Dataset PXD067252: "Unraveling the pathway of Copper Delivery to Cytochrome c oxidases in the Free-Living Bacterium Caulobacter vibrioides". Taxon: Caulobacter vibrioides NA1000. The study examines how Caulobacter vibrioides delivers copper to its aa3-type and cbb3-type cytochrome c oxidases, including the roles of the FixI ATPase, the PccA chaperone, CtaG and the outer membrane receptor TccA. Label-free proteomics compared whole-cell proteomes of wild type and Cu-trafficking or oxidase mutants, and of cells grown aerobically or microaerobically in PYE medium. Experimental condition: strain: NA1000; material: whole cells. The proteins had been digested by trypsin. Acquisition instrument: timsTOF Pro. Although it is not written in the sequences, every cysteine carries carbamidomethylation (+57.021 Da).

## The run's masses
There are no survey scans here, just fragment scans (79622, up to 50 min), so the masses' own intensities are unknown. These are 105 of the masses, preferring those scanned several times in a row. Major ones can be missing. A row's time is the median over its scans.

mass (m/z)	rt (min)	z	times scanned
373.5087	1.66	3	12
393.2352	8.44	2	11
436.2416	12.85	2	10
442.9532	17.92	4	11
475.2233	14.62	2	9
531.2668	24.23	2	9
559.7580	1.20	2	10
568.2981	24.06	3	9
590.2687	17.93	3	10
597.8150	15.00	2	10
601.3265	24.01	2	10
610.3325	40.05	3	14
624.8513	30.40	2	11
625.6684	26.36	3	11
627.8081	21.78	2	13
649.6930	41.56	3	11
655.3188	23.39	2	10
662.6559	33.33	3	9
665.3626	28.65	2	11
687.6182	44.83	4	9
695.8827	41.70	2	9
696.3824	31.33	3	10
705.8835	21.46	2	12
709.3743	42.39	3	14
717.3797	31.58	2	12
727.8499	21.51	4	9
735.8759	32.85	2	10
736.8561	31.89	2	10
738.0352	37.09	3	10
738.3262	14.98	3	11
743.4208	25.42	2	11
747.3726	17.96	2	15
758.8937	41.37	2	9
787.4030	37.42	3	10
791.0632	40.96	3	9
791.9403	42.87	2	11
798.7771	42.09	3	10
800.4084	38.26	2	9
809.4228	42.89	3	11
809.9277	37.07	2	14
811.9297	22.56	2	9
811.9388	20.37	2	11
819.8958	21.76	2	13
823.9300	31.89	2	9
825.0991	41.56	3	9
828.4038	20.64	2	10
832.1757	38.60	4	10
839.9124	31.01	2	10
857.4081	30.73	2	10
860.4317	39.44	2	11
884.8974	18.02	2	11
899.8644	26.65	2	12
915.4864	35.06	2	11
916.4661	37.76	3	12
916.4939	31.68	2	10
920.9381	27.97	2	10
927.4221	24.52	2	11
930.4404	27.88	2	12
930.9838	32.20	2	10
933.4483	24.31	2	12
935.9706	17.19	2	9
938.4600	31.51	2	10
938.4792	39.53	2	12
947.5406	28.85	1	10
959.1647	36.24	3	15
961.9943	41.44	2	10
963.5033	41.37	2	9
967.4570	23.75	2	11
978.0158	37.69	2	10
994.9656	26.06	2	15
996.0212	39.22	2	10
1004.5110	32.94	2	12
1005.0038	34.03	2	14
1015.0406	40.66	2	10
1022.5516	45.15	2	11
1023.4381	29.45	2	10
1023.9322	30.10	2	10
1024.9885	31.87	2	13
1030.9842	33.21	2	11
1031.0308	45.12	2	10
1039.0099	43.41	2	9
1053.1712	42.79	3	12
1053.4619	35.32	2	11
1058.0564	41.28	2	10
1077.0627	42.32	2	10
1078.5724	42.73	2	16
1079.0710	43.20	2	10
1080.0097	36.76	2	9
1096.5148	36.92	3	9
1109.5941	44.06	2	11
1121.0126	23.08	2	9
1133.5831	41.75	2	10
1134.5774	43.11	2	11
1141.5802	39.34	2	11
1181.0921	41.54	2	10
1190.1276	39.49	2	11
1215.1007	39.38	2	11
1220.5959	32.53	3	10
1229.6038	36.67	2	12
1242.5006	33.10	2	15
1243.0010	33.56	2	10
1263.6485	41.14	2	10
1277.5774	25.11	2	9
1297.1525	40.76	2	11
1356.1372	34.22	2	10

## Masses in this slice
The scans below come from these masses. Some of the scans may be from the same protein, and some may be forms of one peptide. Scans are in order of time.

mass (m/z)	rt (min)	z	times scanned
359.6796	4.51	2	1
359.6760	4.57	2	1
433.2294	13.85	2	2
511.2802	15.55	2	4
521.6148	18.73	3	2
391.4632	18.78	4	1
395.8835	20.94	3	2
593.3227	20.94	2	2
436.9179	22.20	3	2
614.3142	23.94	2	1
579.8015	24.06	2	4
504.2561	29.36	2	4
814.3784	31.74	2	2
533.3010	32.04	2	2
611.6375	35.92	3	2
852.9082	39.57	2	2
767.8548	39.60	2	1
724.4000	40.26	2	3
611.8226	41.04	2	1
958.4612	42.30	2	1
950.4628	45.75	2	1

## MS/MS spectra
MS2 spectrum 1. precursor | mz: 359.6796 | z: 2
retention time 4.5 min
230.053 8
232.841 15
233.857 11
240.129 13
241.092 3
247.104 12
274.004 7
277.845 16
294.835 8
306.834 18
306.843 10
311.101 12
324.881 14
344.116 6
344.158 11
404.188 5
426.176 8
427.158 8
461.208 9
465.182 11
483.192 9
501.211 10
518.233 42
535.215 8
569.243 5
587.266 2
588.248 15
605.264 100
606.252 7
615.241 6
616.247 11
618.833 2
First choice: LSGGGGDR
P(correct): 99%
Protein: TonB accessory protein exbD (exbD, A0A0H3C9Q8)
Ion assignments:
y(4): 404.188
y(5): 461.208
y(6)-NH3: 501.211
y(6): 518.233
y(7)-NH3: 588.248
y(7): 605.264

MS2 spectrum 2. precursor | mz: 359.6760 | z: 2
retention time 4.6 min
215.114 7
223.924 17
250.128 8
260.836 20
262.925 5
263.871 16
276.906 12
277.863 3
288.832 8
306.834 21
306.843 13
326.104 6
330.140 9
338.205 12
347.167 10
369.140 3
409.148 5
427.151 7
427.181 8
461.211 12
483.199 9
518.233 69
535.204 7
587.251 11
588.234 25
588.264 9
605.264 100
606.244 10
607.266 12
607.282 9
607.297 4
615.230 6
The same precursor as scan 1 and at about the same time. Shared peaks include scan 1's y(5), y(6) and y(7).
First choice: LSGGGGDR
P(correct): 99%
Protein: TonB accessory protein exbD (exbD, A0A0H3C9Q8)
Ion assignments:
y(3)-NH3: 330.140
y(3): 347.167
y(5): 461.211
y(6): 518.233
y(7)-H2O: 587.251
y(7)-NH3: 588.234
y(7): 605.264

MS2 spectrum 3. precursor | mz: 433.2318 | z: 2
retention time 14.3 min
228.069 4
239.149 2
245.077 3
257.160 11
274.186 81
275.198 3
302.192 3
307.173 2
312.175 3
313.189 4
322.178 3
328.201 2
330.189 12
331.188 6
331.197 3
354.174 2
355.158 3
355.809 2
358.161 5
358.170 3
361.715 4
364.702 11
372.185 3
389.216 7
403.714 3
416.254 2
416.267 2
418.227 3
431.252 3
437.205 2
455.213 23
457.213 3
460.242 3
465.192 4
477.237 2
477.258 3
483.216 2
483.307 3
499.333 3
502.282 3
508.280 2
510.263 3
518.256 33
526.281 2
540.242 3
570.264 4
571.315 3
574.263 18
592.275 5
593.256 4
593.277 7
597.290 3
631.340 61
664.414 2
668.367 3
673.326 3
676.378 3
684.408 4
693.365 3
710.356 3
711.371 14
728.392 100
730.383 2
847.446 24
First choice: HPIEDVR
P(correct): 99%
Protein: Exodeoxyribonuclease III (CCNA_02090, A0A0H3C856)
Ion assignments:
int. ED: 245.077
y(2)-NH3: 257.160
y(2): 274.186
y(5)-H2O++: 307.173
b(3)-H2O: 330.189
int. IED: 358.161
y(6)++: 364.702
y(3)-NH3: 372.185
y(3): 389.216
int. PIED: 455.213
b(4): 477.237
y(4): 518.256
b(5)-H2O: 574.263
b(5): 592.275
y(5): 631.340
b(6)-H2O: 673.326
y(6)-NH3: 711.371
y(6): 728.392

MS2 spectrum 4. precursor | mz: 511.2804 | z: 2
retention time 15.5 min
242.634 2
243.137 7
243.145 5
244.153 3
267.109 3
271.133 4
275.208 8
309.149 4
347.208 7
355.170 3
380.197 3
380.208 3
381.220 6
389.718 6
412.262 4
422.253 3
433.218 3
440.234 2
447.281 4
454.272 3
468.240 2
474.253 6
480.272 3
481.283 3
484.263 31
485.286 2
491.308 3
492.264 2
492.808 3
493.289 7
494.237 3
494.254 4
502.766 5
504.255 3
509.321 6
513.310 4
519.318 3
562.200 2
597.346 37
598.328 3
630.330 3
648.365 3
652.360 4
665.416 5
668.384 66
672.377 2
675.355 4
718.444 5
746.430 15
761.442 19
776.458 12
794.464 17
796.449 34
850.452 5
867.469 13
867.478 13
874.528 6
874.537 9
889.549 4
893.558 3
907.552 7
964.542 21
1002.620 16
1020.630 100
First choice: GPAQALHATR
P(correct): 99%
Protein: NAD(P)H quinone oxidoreductase, PIG3 family (CCNA_03402, A0A0H3CBI0)
Ion assignments:
y(3): 347.208
y(7)-H2O++: 389.718
y(9)-NH3++: 474.253
y(4): 484.263
parent-NH3++: 502.766
y(5): 597.346
y(6): 668.384
b(7): 675.355
y(7): 796.449
y(8)-NH3: 850.452
y(8): 867.478
y(9): 964.542

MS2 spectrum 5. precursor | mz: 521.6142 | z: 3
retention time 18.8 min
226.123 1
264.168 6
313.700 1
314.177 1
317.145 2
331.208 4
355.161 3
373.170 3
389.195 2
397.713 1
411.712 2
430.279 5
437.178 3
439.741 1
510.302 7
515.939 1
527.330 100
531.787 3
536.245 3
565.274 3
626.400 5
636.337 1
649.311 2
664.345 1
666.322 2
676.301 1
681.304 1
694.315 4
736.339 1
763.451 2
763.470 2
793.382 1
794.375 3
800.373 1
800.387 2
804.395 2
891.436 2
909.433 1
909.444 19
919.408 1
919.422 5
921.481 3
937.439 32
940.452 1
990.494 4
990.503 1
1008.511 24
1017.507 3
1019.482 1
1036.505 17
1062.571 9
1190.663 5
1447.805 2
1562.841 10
First choice: DKEKPSDHVPVVGR
P(correct): 99%
Protein: Exodeoxyribonuclease III (CCNA_02090, A0A0H3C856)
Ion assignments:
y(5)++: 264.168
y(6)++: 313.700
y(3)-NH3: 314.177
y(3): 331.208
b(3)-H2O: 355.161
b(3): 373.170
y(4): 430.279
int. PSDH: 437.178
y(8)++: 439.741
y(5)-NH3: 510.302
parent-NH3+++: 515.939
y(5): 527.330
y(10)++: 531.787
int. PSDHV: 536.245
y(6): 626.400
y(7): 763.451
b(7): 800.373
a(8): 909.444
b(8)-H2O: 919.422
b(8): 937.439
a(9): 1008.511
b(9)-NH3: 1019.482
b(9): 1036.505
y(10): 1062.571
y(11): 1190.663
y(13): 1447.805

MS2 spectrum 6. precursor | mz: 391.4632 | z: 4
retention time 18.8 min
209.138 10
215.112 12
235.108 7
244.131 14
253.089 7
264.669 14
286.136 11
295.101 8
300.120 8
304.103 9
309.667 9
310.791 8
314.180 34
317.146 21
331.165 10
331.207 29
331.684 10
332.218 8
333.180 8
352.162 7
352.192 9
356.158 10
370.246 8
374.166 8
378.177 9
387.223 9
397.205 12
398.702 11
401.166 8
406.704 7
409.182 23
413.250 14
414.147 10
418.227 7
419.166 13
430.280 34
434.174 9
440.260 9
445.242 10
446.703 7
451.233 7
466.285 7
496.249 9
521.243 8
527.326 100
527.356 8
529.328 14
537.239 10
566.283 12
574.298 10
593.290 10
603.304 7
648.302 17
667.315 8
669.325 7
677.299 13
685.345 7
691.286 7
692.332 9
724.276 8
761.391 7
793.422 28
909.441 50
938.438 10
The same neutral mass as scan 5, in a different charge state and at about the same time. The peaks in common include that scan's y(3), y(4) and y(5).
First choice: DKEKPSDHVPVVGR
P(correct): 90%
Protein: Exodeoxyribonuclease III (CCNA_02090, A0A0H3C856)
Ion assignments:
y(2)-NH3: 215.112
b(2): 244.131
int. PSD: 300.120
y(3)-NH3: 314.180
y(3): 331.207
int. DHV: 352.162
y(4)-NH3: 413.250
y(4): 430.280
y(5): 527.326
b(6): 685.345

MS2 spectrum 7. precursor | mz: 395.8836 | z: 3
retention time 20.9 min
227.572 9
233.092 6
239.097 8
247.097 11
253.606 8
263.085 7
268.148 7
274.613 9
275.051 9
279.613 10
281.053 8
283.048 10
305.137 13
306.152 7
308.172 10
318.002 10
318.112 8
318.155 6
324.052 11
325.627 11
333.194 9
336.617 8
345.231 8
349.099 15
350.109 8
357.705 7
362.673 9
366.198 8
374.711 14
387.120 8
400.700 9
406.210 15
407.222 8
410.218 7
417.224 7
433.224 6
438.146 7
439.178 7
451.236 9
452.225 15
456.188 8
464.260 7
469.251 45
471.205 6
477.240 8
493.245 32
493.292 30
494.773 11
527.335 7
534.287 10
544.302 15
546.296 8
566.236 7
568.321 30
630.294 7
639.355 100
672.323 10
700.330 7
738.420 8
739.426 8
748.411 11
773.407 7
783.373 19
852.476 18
First choice: LGYNVAVHGQK
P(correct): 99%
Protein: Exodeoxyribonuclease III (CCNA_02090, A0A0H3C856)
Ion assignments:
int. AVH: 308.172
y(4)-NH3: 452.225
y(4): 469.251
y(5): 568.321
y(6): 639.355
y(7): 738.420
y(8): 852.476

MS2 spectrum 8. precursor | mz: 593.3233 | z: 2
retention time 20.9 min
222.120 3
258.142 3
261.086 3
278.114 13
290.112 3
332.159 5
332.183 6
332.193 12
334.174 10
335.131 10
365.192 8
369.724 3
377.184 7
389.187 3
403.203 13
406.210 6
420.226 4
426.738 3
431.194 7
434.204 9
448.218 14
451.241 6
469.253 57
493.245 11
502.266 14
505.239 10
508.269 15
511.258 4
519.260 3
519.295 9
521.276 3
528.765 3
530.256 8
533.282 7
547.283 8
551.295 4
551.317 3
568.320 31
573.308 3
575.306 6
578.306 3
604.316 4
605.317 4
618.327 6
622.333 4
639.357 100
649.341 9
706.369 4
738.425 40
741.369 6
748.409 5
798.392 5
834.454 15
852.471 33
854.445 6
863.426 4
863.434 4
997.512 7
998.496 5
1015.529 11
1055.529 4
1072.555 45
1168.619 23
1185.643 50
The same neutral mass as scan 7, in a different charge state and at about the same time. The peaks in common include that scan's y(4), y(5), y(6), y(7) and y(8).
First choice: LGYNVAVHGQK
P(correct): 99%
Protein: Exodeoxyribonuclease III (CCNA_02090, A0A0H3C856)
Ion assignments:
y(2)-NH3: 258.142
int. YN: 278.114
y(3): 332.193
b(3): 334.174
int. AVHG: 365.192
int. YNV: 377.184
a(4): 420.226
y(8)++: 426.738
b(4)-NH3: 431.194
int. GYNV: 434.204
b(4): 448.218
y(4)-H2O: 451.241
y(4): 469.253
y(9)++: 508.269
b(10)-H2O++: 511.258
a(5): 519.295
b(5)-NH3: 530.256
b(5): 547.283
y(5)-NH3: 551.295
y(5): 568.320
b(6): 618.327
y(6)-NH3: 622.333
y(6): 639.357
y(7): 738.425
y(8): 852.471
b(8): 854.445
y(9)-NH3: 998.496
y(9): 1015.529
y(10)-NH3: 1055.529
y(10): 1072.555
parent: 1185.643

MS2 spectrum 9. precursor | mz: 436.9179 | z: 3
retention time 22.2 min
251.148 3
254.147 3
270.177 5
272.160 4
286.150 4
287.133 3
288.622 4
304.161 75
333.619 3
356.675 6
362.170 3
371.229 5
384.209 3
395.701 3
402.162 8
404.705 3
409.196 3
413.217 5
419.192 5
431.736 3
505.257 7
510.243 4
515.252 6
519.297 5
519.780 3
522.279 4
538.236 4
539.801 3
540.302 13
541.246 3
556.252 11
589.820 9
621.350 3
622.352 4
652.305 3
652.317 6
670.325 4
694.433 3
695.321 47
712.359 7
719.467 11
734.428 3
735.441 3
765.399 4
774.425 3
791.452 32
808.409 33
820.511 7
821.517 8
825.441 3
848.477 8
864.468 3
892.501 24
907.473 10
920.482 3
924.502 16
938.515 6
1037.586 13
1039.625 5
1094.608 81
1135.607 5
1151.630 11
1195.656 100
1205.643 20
First choice: LTGLVIHRDER
P(correct): 98%
Protein: Exodeoxyribonuclease III (CCNA_02090, A0A0H3C856)
Ion assignments:
int. IH: 251.148
b(3)-H2O: 254.147
b(3): 272.160
y(2)-H2O: 286.150
y(2)-NH3: 287.133
y(2): 304.161
y(5)++: 356.675
int. TGLV: 371.229
y(3)-NH3: 402.162
y(6)-NH3++: 404.705
int. HRD: 409.196
y(6)++: 413.217
y(3): 419.192
y(8)++: 519.297
int. IHRD: 522.279
int. HRDE: 538.236
y(10)-NH3++: 589.820
y(5)-NH3: 695.321
y(5): 712.359
y(6)-NH3: 808.409
y(6): 825.441
y(7)-NH3: 907.473
y(7): 924.502
y(8): 1037.586
y(9): 1094.608
y(10): 1195.656

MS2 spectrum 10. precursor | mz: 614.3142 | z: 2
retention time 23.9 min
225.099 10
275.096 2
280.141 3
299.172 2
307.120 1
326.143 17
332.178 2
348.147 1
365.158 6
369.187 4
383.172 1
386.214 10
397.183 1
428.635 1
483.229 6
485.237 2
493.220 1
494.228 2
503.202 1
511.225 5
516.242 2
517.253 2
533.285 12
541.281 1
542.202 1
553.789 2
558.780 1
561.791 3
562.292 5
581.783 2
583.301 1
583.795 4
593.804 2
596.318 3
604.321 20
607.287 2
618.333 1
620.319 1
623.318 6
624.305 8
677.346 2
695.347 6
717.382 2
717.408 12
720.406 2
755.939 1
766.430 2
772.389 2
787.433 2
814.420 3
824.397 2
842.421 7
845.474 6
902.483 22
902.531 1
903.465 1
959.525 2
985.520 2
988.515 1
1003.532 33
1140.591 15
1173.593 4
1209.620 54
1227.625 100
First choice: SHTGQIAFPGGR
P(correct): 99%
Protein: CoA pyrophosphatase (CCNA_00412, A0A0H3C5T9)
Ion assignments:
b(2): 225.099
int. GQI: 299.172
b(3): 326.143
b(4)-H2O: 365.158
y(4)-NH3: 369.187
b(4): 383.172
y(4): 386.214
a(5): 483.229
b(5)-H2O: 493.220
b(5): 511.225
y(5): 533.285
y(11)-H2O++: 561.791
y(11)-NH3++: 562.292
a(6): 596.318
y(6): 604.321
b(6)-NH3: 607.287
b(6): 624.305
b(7)-H2O: 677.346
b(7): 695.347
y(7): 717.408
a(8): 814.420
b(8)-H2O: 824.397
b(8): 842.421
y(8): 845.474
y(9): 902.483
y(10)-H2O: 985.520
y(10): 1003.532
y(11): 1140.591
parent: 1227.625

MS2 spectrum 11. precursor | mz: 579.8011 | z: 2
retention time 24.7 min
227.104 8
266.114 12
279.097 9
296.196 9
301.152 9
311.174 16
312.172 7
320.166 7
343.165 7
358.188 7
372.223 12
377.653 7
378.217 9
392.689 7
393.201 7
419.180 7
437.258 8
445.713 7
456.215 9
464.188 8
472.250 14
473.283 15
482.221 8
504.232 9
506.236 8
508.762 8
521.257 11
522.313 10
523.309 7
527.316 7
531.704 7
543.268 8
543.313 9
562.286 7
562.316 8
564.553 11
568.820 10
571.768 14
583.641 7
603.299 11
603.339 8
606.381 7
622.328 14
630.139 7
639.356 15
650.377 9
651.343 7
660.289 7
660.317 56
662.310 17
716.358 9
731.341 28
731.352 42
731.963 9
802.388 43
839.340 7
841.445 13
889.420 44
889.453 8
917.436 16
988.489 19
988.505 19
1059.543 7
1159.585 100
First choice: unknown

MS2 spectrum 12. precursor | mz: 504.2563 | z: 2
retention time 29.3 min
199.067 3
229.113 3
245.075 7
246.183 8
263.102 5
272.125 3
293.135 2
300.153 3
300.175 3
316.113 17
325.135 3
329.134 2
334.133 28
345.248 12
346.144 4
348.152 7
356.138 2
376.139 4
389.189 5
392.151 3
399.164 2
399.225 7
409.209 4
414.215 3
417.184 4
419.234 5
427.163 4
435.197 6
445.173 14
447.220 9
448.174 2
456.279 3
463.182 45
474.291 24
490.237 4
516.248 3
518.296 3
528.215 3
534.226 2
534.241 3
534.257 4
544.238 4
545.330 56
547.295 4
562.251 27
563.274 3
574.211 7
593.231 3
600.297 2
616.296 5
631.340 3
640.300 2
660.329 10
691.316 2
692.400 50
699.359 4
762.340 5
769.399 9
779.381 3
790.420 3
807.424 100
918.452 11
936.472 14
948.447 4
First choice: AEDFAEVVK
P(correct): 99%
Protein: NAD(P)H quinone oxidoreductase, PIG3 family (CCNA_03402, A0A0H3CBI0)
Ion assignments:
int. ED: 245.075
y(2): 246.183
int. DF: 263.102
b(3): 316.113
y(3): 345.248
int. AEVV: 399.225
b(4)-H2O: 445.173
y(4)-H2O: 456.279
b(4): 463.182
y(4): 474.291
b(5): 534.226
y(5): 545.330
y(6): 692.400
b(7): 762.340
y(7): 807.424
y(8)-H2O: 918.452
y(8): 936.472

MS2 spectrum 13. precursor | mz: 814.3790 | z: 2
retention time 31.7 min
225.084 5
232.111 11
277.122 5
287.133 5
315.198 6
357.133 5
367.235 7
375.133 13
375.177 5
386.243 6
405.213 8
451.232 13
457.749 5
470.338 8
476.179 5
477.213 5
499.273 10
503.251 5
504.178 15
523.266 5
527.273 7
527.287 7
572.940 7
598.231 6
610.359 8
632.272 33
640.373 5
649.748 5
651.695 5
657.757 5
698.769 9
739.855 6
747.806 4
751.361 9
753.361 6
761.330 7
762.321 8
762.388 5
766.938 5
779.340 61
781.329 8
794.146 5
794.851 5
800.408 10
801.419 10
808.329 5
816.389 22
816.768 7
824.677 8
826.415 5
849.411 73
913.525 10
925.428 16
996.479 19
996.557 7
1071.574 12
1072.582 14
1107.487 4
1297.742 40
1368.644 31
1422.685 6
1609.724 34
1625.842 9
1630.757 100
First choice: CVDEKFPTEAFER
P(correct): 99%
Protein: Exodeoxyribonuclease III (CCNA_02090, A0A0H3C856)
Ion assignments:
a(2): 232.111
y(2)-NH3: 287.133
b(3): 375.133
int. EKF: 405.213
y(3): 451.232
a(4): 476.179
b(4): 504.178
b(5): 632.272
b(6)-H2O: 761.330
b(6): 779.340
y(7): 849.411
y(8): 996.479
y(11): 1368.644

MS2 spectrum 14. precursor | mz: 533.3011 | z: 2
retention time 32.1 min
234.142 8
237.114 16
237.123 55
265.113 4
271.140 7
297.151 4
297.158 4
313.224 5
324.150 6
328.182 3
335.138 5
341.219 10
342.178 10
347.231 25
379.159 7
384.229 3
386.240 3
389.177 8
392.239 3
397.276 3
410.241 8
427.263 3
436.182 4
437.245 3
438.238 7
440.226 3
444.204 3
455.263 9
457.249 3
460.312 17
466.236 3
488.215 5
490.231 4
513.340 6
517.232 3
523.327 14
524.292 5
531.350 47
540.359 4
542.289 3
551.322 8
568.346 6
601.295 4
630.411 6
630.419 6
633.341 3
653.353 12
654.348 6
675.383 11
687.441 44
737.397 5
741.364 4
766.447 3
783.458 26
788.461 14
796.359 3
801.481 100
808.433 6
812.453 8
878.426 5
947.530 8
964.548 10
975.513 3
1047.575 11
First choice: TYNGVALLSK
P(correct): 99%
Protein: Exodeoxyribonuclease III (CCNA_02090, A0A0H3C856)
Ion assignments:
y(2): 234.142
a(2): 237.123
int. NGV: 271.140
int. GVAL: 341.219
int. NGVA: 342.178
y(3): 347.231
b(3): 379.159
y(8)-H2O++: 392.239
b(4): 436.182
y(4): 460.312
y(5)-H2O: 513.340
parent-H2O++: 524.292
y(5): 531.350
y(6): 630.419
y(7): 687.441
y(8): 801.481
y(9)-NH3: 947.530
y(9): 964.548

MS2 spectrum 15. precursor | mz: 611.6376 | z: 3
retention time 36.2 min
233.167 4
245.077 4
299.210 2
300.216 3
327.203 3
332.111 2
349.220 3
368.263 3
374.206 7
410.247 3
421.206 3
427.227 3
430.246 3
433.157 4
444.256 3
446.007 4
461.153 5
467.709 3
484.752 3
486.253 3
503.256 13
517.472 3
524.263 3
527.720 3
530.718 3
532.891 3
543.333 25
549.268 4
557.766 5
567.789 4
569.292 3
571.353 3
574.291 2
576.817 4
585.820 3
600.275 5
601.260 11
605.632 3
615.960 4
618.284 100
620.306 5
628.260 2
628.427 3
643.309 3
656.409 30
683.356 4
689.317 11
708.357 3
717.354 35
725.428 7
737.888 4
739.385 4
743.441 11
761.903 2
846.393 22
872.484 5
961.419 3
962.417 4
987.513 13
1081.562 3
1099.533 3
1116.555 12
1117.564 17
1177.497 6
First choice: KGLPFLSEDEVDEQAR
P(correct): 99%
Protein: Exodeoxyribonuclease III (CCNA_02090, A0A0H3C856)
Ion assignments:
int. ED: 245.077
b(3): 299.210
int. SED: 332.111
int. SEDE: 461.153
y(4): 503.256
b(5): 543.333
y(5)-H2O: 600.275
y(5)-NH3: 601.260
parent-H2O+++: 605.632
y(5): 618.284
b(6): 656.409
int. PFLSED: 689.317
y(6): 717.354
b(7)-H2O: 725.428
b(7): 743.441
y(7): 846.393
b(8): 872.484
y(8): 961.419
y(8) M+1: 962.417
b(9): 987.513
b(10)-NH3: 1099.533
b(10): 1116.555
b(10) M+1: 1117.564
y(10): 1177.497

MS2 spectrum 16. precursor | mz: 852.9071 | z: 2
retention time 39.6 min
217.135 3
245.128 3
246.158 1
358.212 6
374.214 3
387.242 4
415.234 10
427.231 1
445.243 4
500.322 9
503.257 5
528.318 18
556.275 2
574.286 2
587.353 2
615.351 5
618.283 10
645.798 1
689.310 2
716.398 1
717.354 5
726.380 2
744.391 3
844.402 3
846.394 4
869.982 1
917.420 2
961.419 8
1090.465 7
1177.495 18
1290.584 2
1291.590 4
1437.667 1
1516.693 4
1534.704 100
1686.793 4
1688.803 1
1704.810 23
Relative to scan 15, the neutral mass is about 128.09 Da lighter. Recurring here: scan 15's y(4), y(5), y(6), y(7), y(8) and y(10). Moved by the same mass: that scan's b(5) to 415.234 (b(4) here), b(6) to 528.318 (b(5) here), b(7) to 615.351 (b(6) here), b(8) to 744.391 (b(7) here).
First choice: GLPFLSEDEVDEQAR
P(correct): 99%
Protein: Exodeoxyribonuclease III (CCNA_02090, A0A0H3C856)
Ion assignments:
int. PF-CO: 217.135
int. PF: 245.128
y(2): 246.158
int. LPF: 358.212
y(3): 374.214
a(4): 387.242
b(4): 415.234
int. PFLS: 445.243
a(5): 500.322
y(4): 503.257
b(5): 528.318
int. PFLSE: 574.286
a(6): 587.353
b(6): 615.351
y(5): 618.283
y(11)++: 645.798
int. PFLSED: 689.310
a(7): 716.398
y(6): 717.354
b(7)-H2O: 726.380
b(7): 744.391
parent-NH3++: 844.402
y(7): 846.394
y(8): 961.419
y(9): 1090.465
y(10): 1177.495
y(11): 1290.584
y(12): 1437.667
y(13)-H2O: 1516.693
y(13): 1534.704
parent: 1704.810

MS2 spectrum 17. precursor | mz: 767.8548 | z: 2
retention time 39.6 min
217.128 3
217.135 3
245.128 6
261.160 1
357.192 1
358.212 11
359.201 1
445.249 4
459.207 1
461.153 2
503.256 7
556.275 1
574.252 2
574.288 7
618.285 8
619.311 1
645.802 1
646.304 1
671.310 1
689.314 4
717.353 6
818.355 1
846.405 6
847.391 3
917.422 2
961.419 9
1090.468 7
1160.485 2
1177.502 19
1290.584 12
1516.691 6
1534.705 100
Against scan 16, this peptide measures about 170.10 Da lighter. Recurring here: scan 16's y(5), y(6), y(7), y(8), y(9), y(10), y(11) and y(11)++. Moved by the same mass: scan 16's b(4) to 245.128 (b(2) here), b(5) to 358.212 (b(3) here), b(6) to 445.249 (b(4) here), b(7) to 574.288 (b(5) here).
First choice: PFLSEDEVDEQAR
P(correct): 99%
Protein: Exodeoxyribonuclease III (CCNA_02090, A0A0H3C856)
Ion assignments:
a(2): 217.135
b(2): 245.128
int. FL: 261.160
y(3)-NH3: 357.192
b(3): 358.212
b(4): 445.249
int. SEDE: 461.153
y(4): 503.256
b(5)-H2O: 556.275
b(5): 574.288
y(5): 618.285
y(11)++: 645.802
y(11)++ M+1: 646.304
b(6)-H2O: 671.310
b(6): 689.314
y(6): 717.353
b(7): 818.355
y(7): 846.405
b(8): 917.422
y(8): 961.419
y(9): 1090.468
y(10)-NH3: 1160.485
y(10): 1177.502
y(11): 1290.584
parent: 1534.705

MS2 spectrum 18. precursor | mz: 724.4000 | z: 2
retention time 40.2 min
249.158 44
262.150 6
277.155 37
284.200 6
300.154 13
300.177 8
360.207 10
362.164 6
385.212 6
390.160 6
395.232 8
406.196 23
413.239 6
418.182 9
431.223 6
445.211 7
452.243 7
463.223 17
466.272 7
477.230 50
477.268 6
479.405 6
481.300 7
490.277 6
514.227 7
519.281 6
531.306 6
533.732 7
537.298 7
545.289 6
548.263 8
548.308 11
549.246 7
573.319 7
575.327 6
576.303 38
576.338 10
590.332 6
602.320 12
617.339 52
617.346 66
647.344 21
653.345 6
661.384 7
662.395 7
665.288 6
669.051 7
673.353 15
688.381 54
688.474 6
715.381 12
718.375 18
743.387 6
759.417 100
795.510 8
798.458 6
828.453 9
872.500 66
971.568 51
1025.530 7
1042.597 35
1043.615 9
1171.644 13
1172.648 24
First choice: YIEAVIAAPTPFR
P(correct): 99%
Protein: Exodeoxyribonuclease III (CCNA_02090, A0A0H3C856)
Ion assignments:
a(2): 249.158
b(2): 277.155
int. EAV: 300.154
b(3): 406.196
int. IEAV: 413.239
b(4): 477.230
a(5): 548.308
b(5): 576.303
y(5): 617.339
y(6): 688.381
y(7): 759.417
y(8): 872.500
y(9): 971.568
y(10): 1042.597
y(11): 1171.644

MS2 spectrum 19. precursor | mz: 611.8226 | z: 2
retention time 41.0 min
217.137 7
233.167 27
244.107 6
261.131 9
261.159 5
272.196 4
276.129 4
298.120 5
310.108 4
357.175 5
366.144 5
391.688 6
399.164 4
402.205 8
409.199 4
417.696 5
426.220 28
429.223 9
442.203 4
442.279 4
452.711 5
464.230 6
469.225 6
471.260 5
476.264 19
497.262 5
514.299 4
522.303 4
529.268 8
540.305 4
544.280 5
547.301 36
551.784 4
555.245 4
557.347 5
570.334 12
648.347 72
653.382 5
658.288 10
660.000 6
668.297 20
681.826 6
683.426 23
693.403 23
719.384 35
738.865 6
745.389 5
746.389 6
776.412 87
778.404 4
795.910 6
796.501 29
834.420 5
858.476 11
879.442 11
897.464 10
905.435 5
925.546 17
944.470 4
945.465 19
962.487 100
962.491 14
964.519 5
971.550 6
First choice: FIWGATAGMLR
P(correct): 99%
Protein: CoA pyrophosphatase (CCNA_00412, A0A0H3C5T9)
Ion assignments:
a(2): 233.167
int. WG: 244.107
b(2): 261.159
b(3)-H2O: 429.223
y(4): 476.264
y(5): 547.301
y(6): 648.347
y(7): 719.384
y(8): 776.412
y(9)-H2O: 944.470
y(9)-NH3: 945.465
y(9): 962.487
Looks chimeric with: SPLEILQPLGR, charge 2, m/z 611.86; its peaks: y(4) 442.279, b(5) 540.305, y(5) 570.334, b(6) 653.382, y(7) 796.501, y(8) 925.546

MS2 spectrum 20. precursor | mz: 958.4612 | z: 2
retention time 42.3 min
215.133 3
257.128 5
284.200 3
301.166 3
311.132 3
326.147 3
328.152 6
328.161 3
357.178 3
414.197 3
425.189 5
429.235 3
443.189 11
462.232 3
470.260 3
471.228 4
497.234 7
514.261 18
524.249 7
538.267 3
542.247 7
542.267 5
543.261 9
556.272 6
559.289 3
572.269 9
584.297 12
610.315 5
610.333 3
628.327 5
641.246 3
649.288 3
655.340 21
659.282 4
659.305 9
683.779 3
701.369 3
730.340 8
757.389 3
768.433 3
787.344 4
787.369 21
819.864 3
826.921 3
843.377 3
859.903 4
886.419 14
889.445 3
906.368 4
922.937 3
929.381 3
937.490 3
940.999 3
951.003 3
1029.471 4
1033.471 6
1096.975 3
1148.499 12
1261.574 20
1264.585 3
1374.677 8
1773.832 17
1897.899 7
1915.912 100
First choice: AAGGADVILDM[Oxidation]VGASYFDK
P(correct): 99%
Protein: NAD(P)H quinone oxidoreductase, PIG3 family (CCNA_03402, A0A0H3CBI0)
Ion assignments:
b(4): 257.128
b(5): 328.161
b(6): 443.189
a(7): 514.261
b(7)-H2O: 524.249
b(7): 542.267
y(4): 572.269
b(8): 655.340
y(5): 659.305
y(6): 730.340
b(9): 768.433
y(7): 787.369
y(8): 886.419
y(18)++: 922.937
y(9): 1033.471
y(10): 1148.499
y(11): 1261.574
y(12): 1374.677
y(17): 1773.832
parent: 1915.912

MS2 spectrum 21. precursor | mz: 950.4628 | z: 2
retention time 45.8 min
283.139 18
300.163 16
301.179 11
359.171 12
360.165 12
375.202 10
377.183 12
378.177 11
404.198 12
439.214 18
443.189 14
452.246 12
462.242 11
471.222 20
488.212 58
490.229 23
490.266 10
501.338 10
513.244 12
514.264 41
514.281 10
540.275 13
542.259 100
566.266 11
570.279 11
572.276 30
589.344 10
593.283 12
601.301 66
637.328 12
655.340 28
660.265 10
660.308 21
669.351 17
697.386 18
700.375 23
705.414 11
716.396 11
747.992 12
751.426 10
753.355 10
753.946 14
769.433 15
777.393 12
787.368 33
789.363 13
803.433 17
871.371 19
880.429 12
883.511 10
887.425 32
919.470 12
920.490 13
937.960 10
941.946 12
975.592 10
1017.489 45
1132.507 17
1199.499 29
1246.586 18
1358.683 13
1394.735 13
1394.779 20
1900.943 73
Compared with scan 20, the neutral mass is about 16.00 Da lighter. Recurring here: scan 20's b(6), b(7), b(8), y(4) and y(7). Shifted by that mass: scan 20's y(9) to 1017.489, y(10) to 1132.507, y(12) to 1358.683.
First choice: AAGGADVILDMVGASYFDK
P(correct): 90%
Protein: NAD(P)H quinone oxidoreductase, PIG3 family (CCNA_03402, A0A0H3CBI0)
Ion assignments:
b(6): 443.189
a(7): 514.264
b(7): 542.259
y(4): 572.276
b(8)-H2O: 637.328
b(8): 655.340
y(7): 787.368
parent-NH3++: 941.946
y(9): 1017.489
y(10): 1132.507
y(12): 1358.683

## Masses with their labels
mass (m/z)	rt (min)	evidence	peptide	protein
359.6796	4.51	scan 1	LSGGGGDR	exbD
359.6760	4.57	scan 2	LSGGGGDR	exbD
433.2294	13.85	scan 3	HPIEDVR	Exodeoxyribonuclease III (A0A0H3C856)
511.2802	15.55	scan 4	GPAQALHATR	NAD(P)H quinone oxidoreductase, PIG3 family (A0A0H3CBI0)
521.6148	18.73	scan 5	DKEKPSDHVPVVGR	Exodeoxyribonuclease III (A0A0H3C856)
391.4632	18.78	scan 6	DKEKPSDHVPVVGR	Exodeoxyribonuclease III (A0A0H3C856)
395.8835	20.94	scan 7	LGYNVAVHGQK	Exodeoxyribonuclease III (A0A0H3C856)
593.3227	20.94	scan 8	LGYNVAVHGQK	Exodeoxyribonuclease III (A0A0H3C856)
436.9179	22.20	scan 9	LTGLVIHRDER	Exodeoxyribonuclease III (A0A0H3C856)
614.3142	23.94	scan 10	SHTGQIAFPGGR	CoA pyrophosphatase (A0A0H3C5T9)
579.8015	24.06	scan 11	unknown	-
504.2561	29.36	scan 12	AEDFAEVVK	NAD(P)H quinone oxidoreductase, PIG3 family (A0A0H3CBI0)
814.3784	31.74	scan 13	CVDEKFPTEAFER	Exodeoxyribonuclease III (A0A0H3C856)
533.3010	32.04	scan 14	TYNGVALLSK	Exodeoxyribonuclease III (A0A0H3C856)
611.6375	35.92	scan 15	KGLPFLSEDEVDEQAR	Exodeoxyribonuclease III (A0A0H3C856)
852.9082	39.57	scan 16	GLPFLSEDEVDEQAR	Exodeoxyribonuclease III (A0A0H3C856)
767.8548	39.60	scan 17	PFLSEDEVDEQAR	Exodeoxyribonuclease III (A0A0H3C856)
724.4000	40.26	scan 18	YIEAVIAAPTPFR	Exodeoxyribonuclease III (A0A0H3C856)
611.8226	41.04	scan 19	FIWGATAGMLR	CoA pyrophosphatase (A0A0H3C5T9)
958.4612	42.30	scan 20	AAGGADVILDM[Oxidation]VGASYFDK	NAD(P)H quinone oxidoreductase, PIG3 family (A0A0H3CBI0)
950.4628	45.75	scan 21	AAGGADVILDMVGASYFDK	NAD(P)H quinone oxidoreductase, PIG3 family (A0A0H3CBI0)

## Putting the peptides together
- Scans 3, 5, 6, 7, 8, 9, 13, 14, 15, 16, 17 and 18: 10 peptides of Exodeoxyribonuclease III (CCNA_02090, A0A0H3C856). These scans cover residues 37-106 and 235-259 of its 262 residues.
- Scans 4, 12, 20 and 21: 3 peptides of NAD(P)H quinone oxidoreductase, PIG3 family (CCNA_03402, A0A0H3CBI0). These scans cover residues 15-24 and 195-222 of its 324 residues.
- Scans 10 and 19: 2 peptides of CoA pyrophosphatase (CCNA_00412, A0A0H3C5T9). These scans cover residues 75-86 and 190-200 of its 216 residues.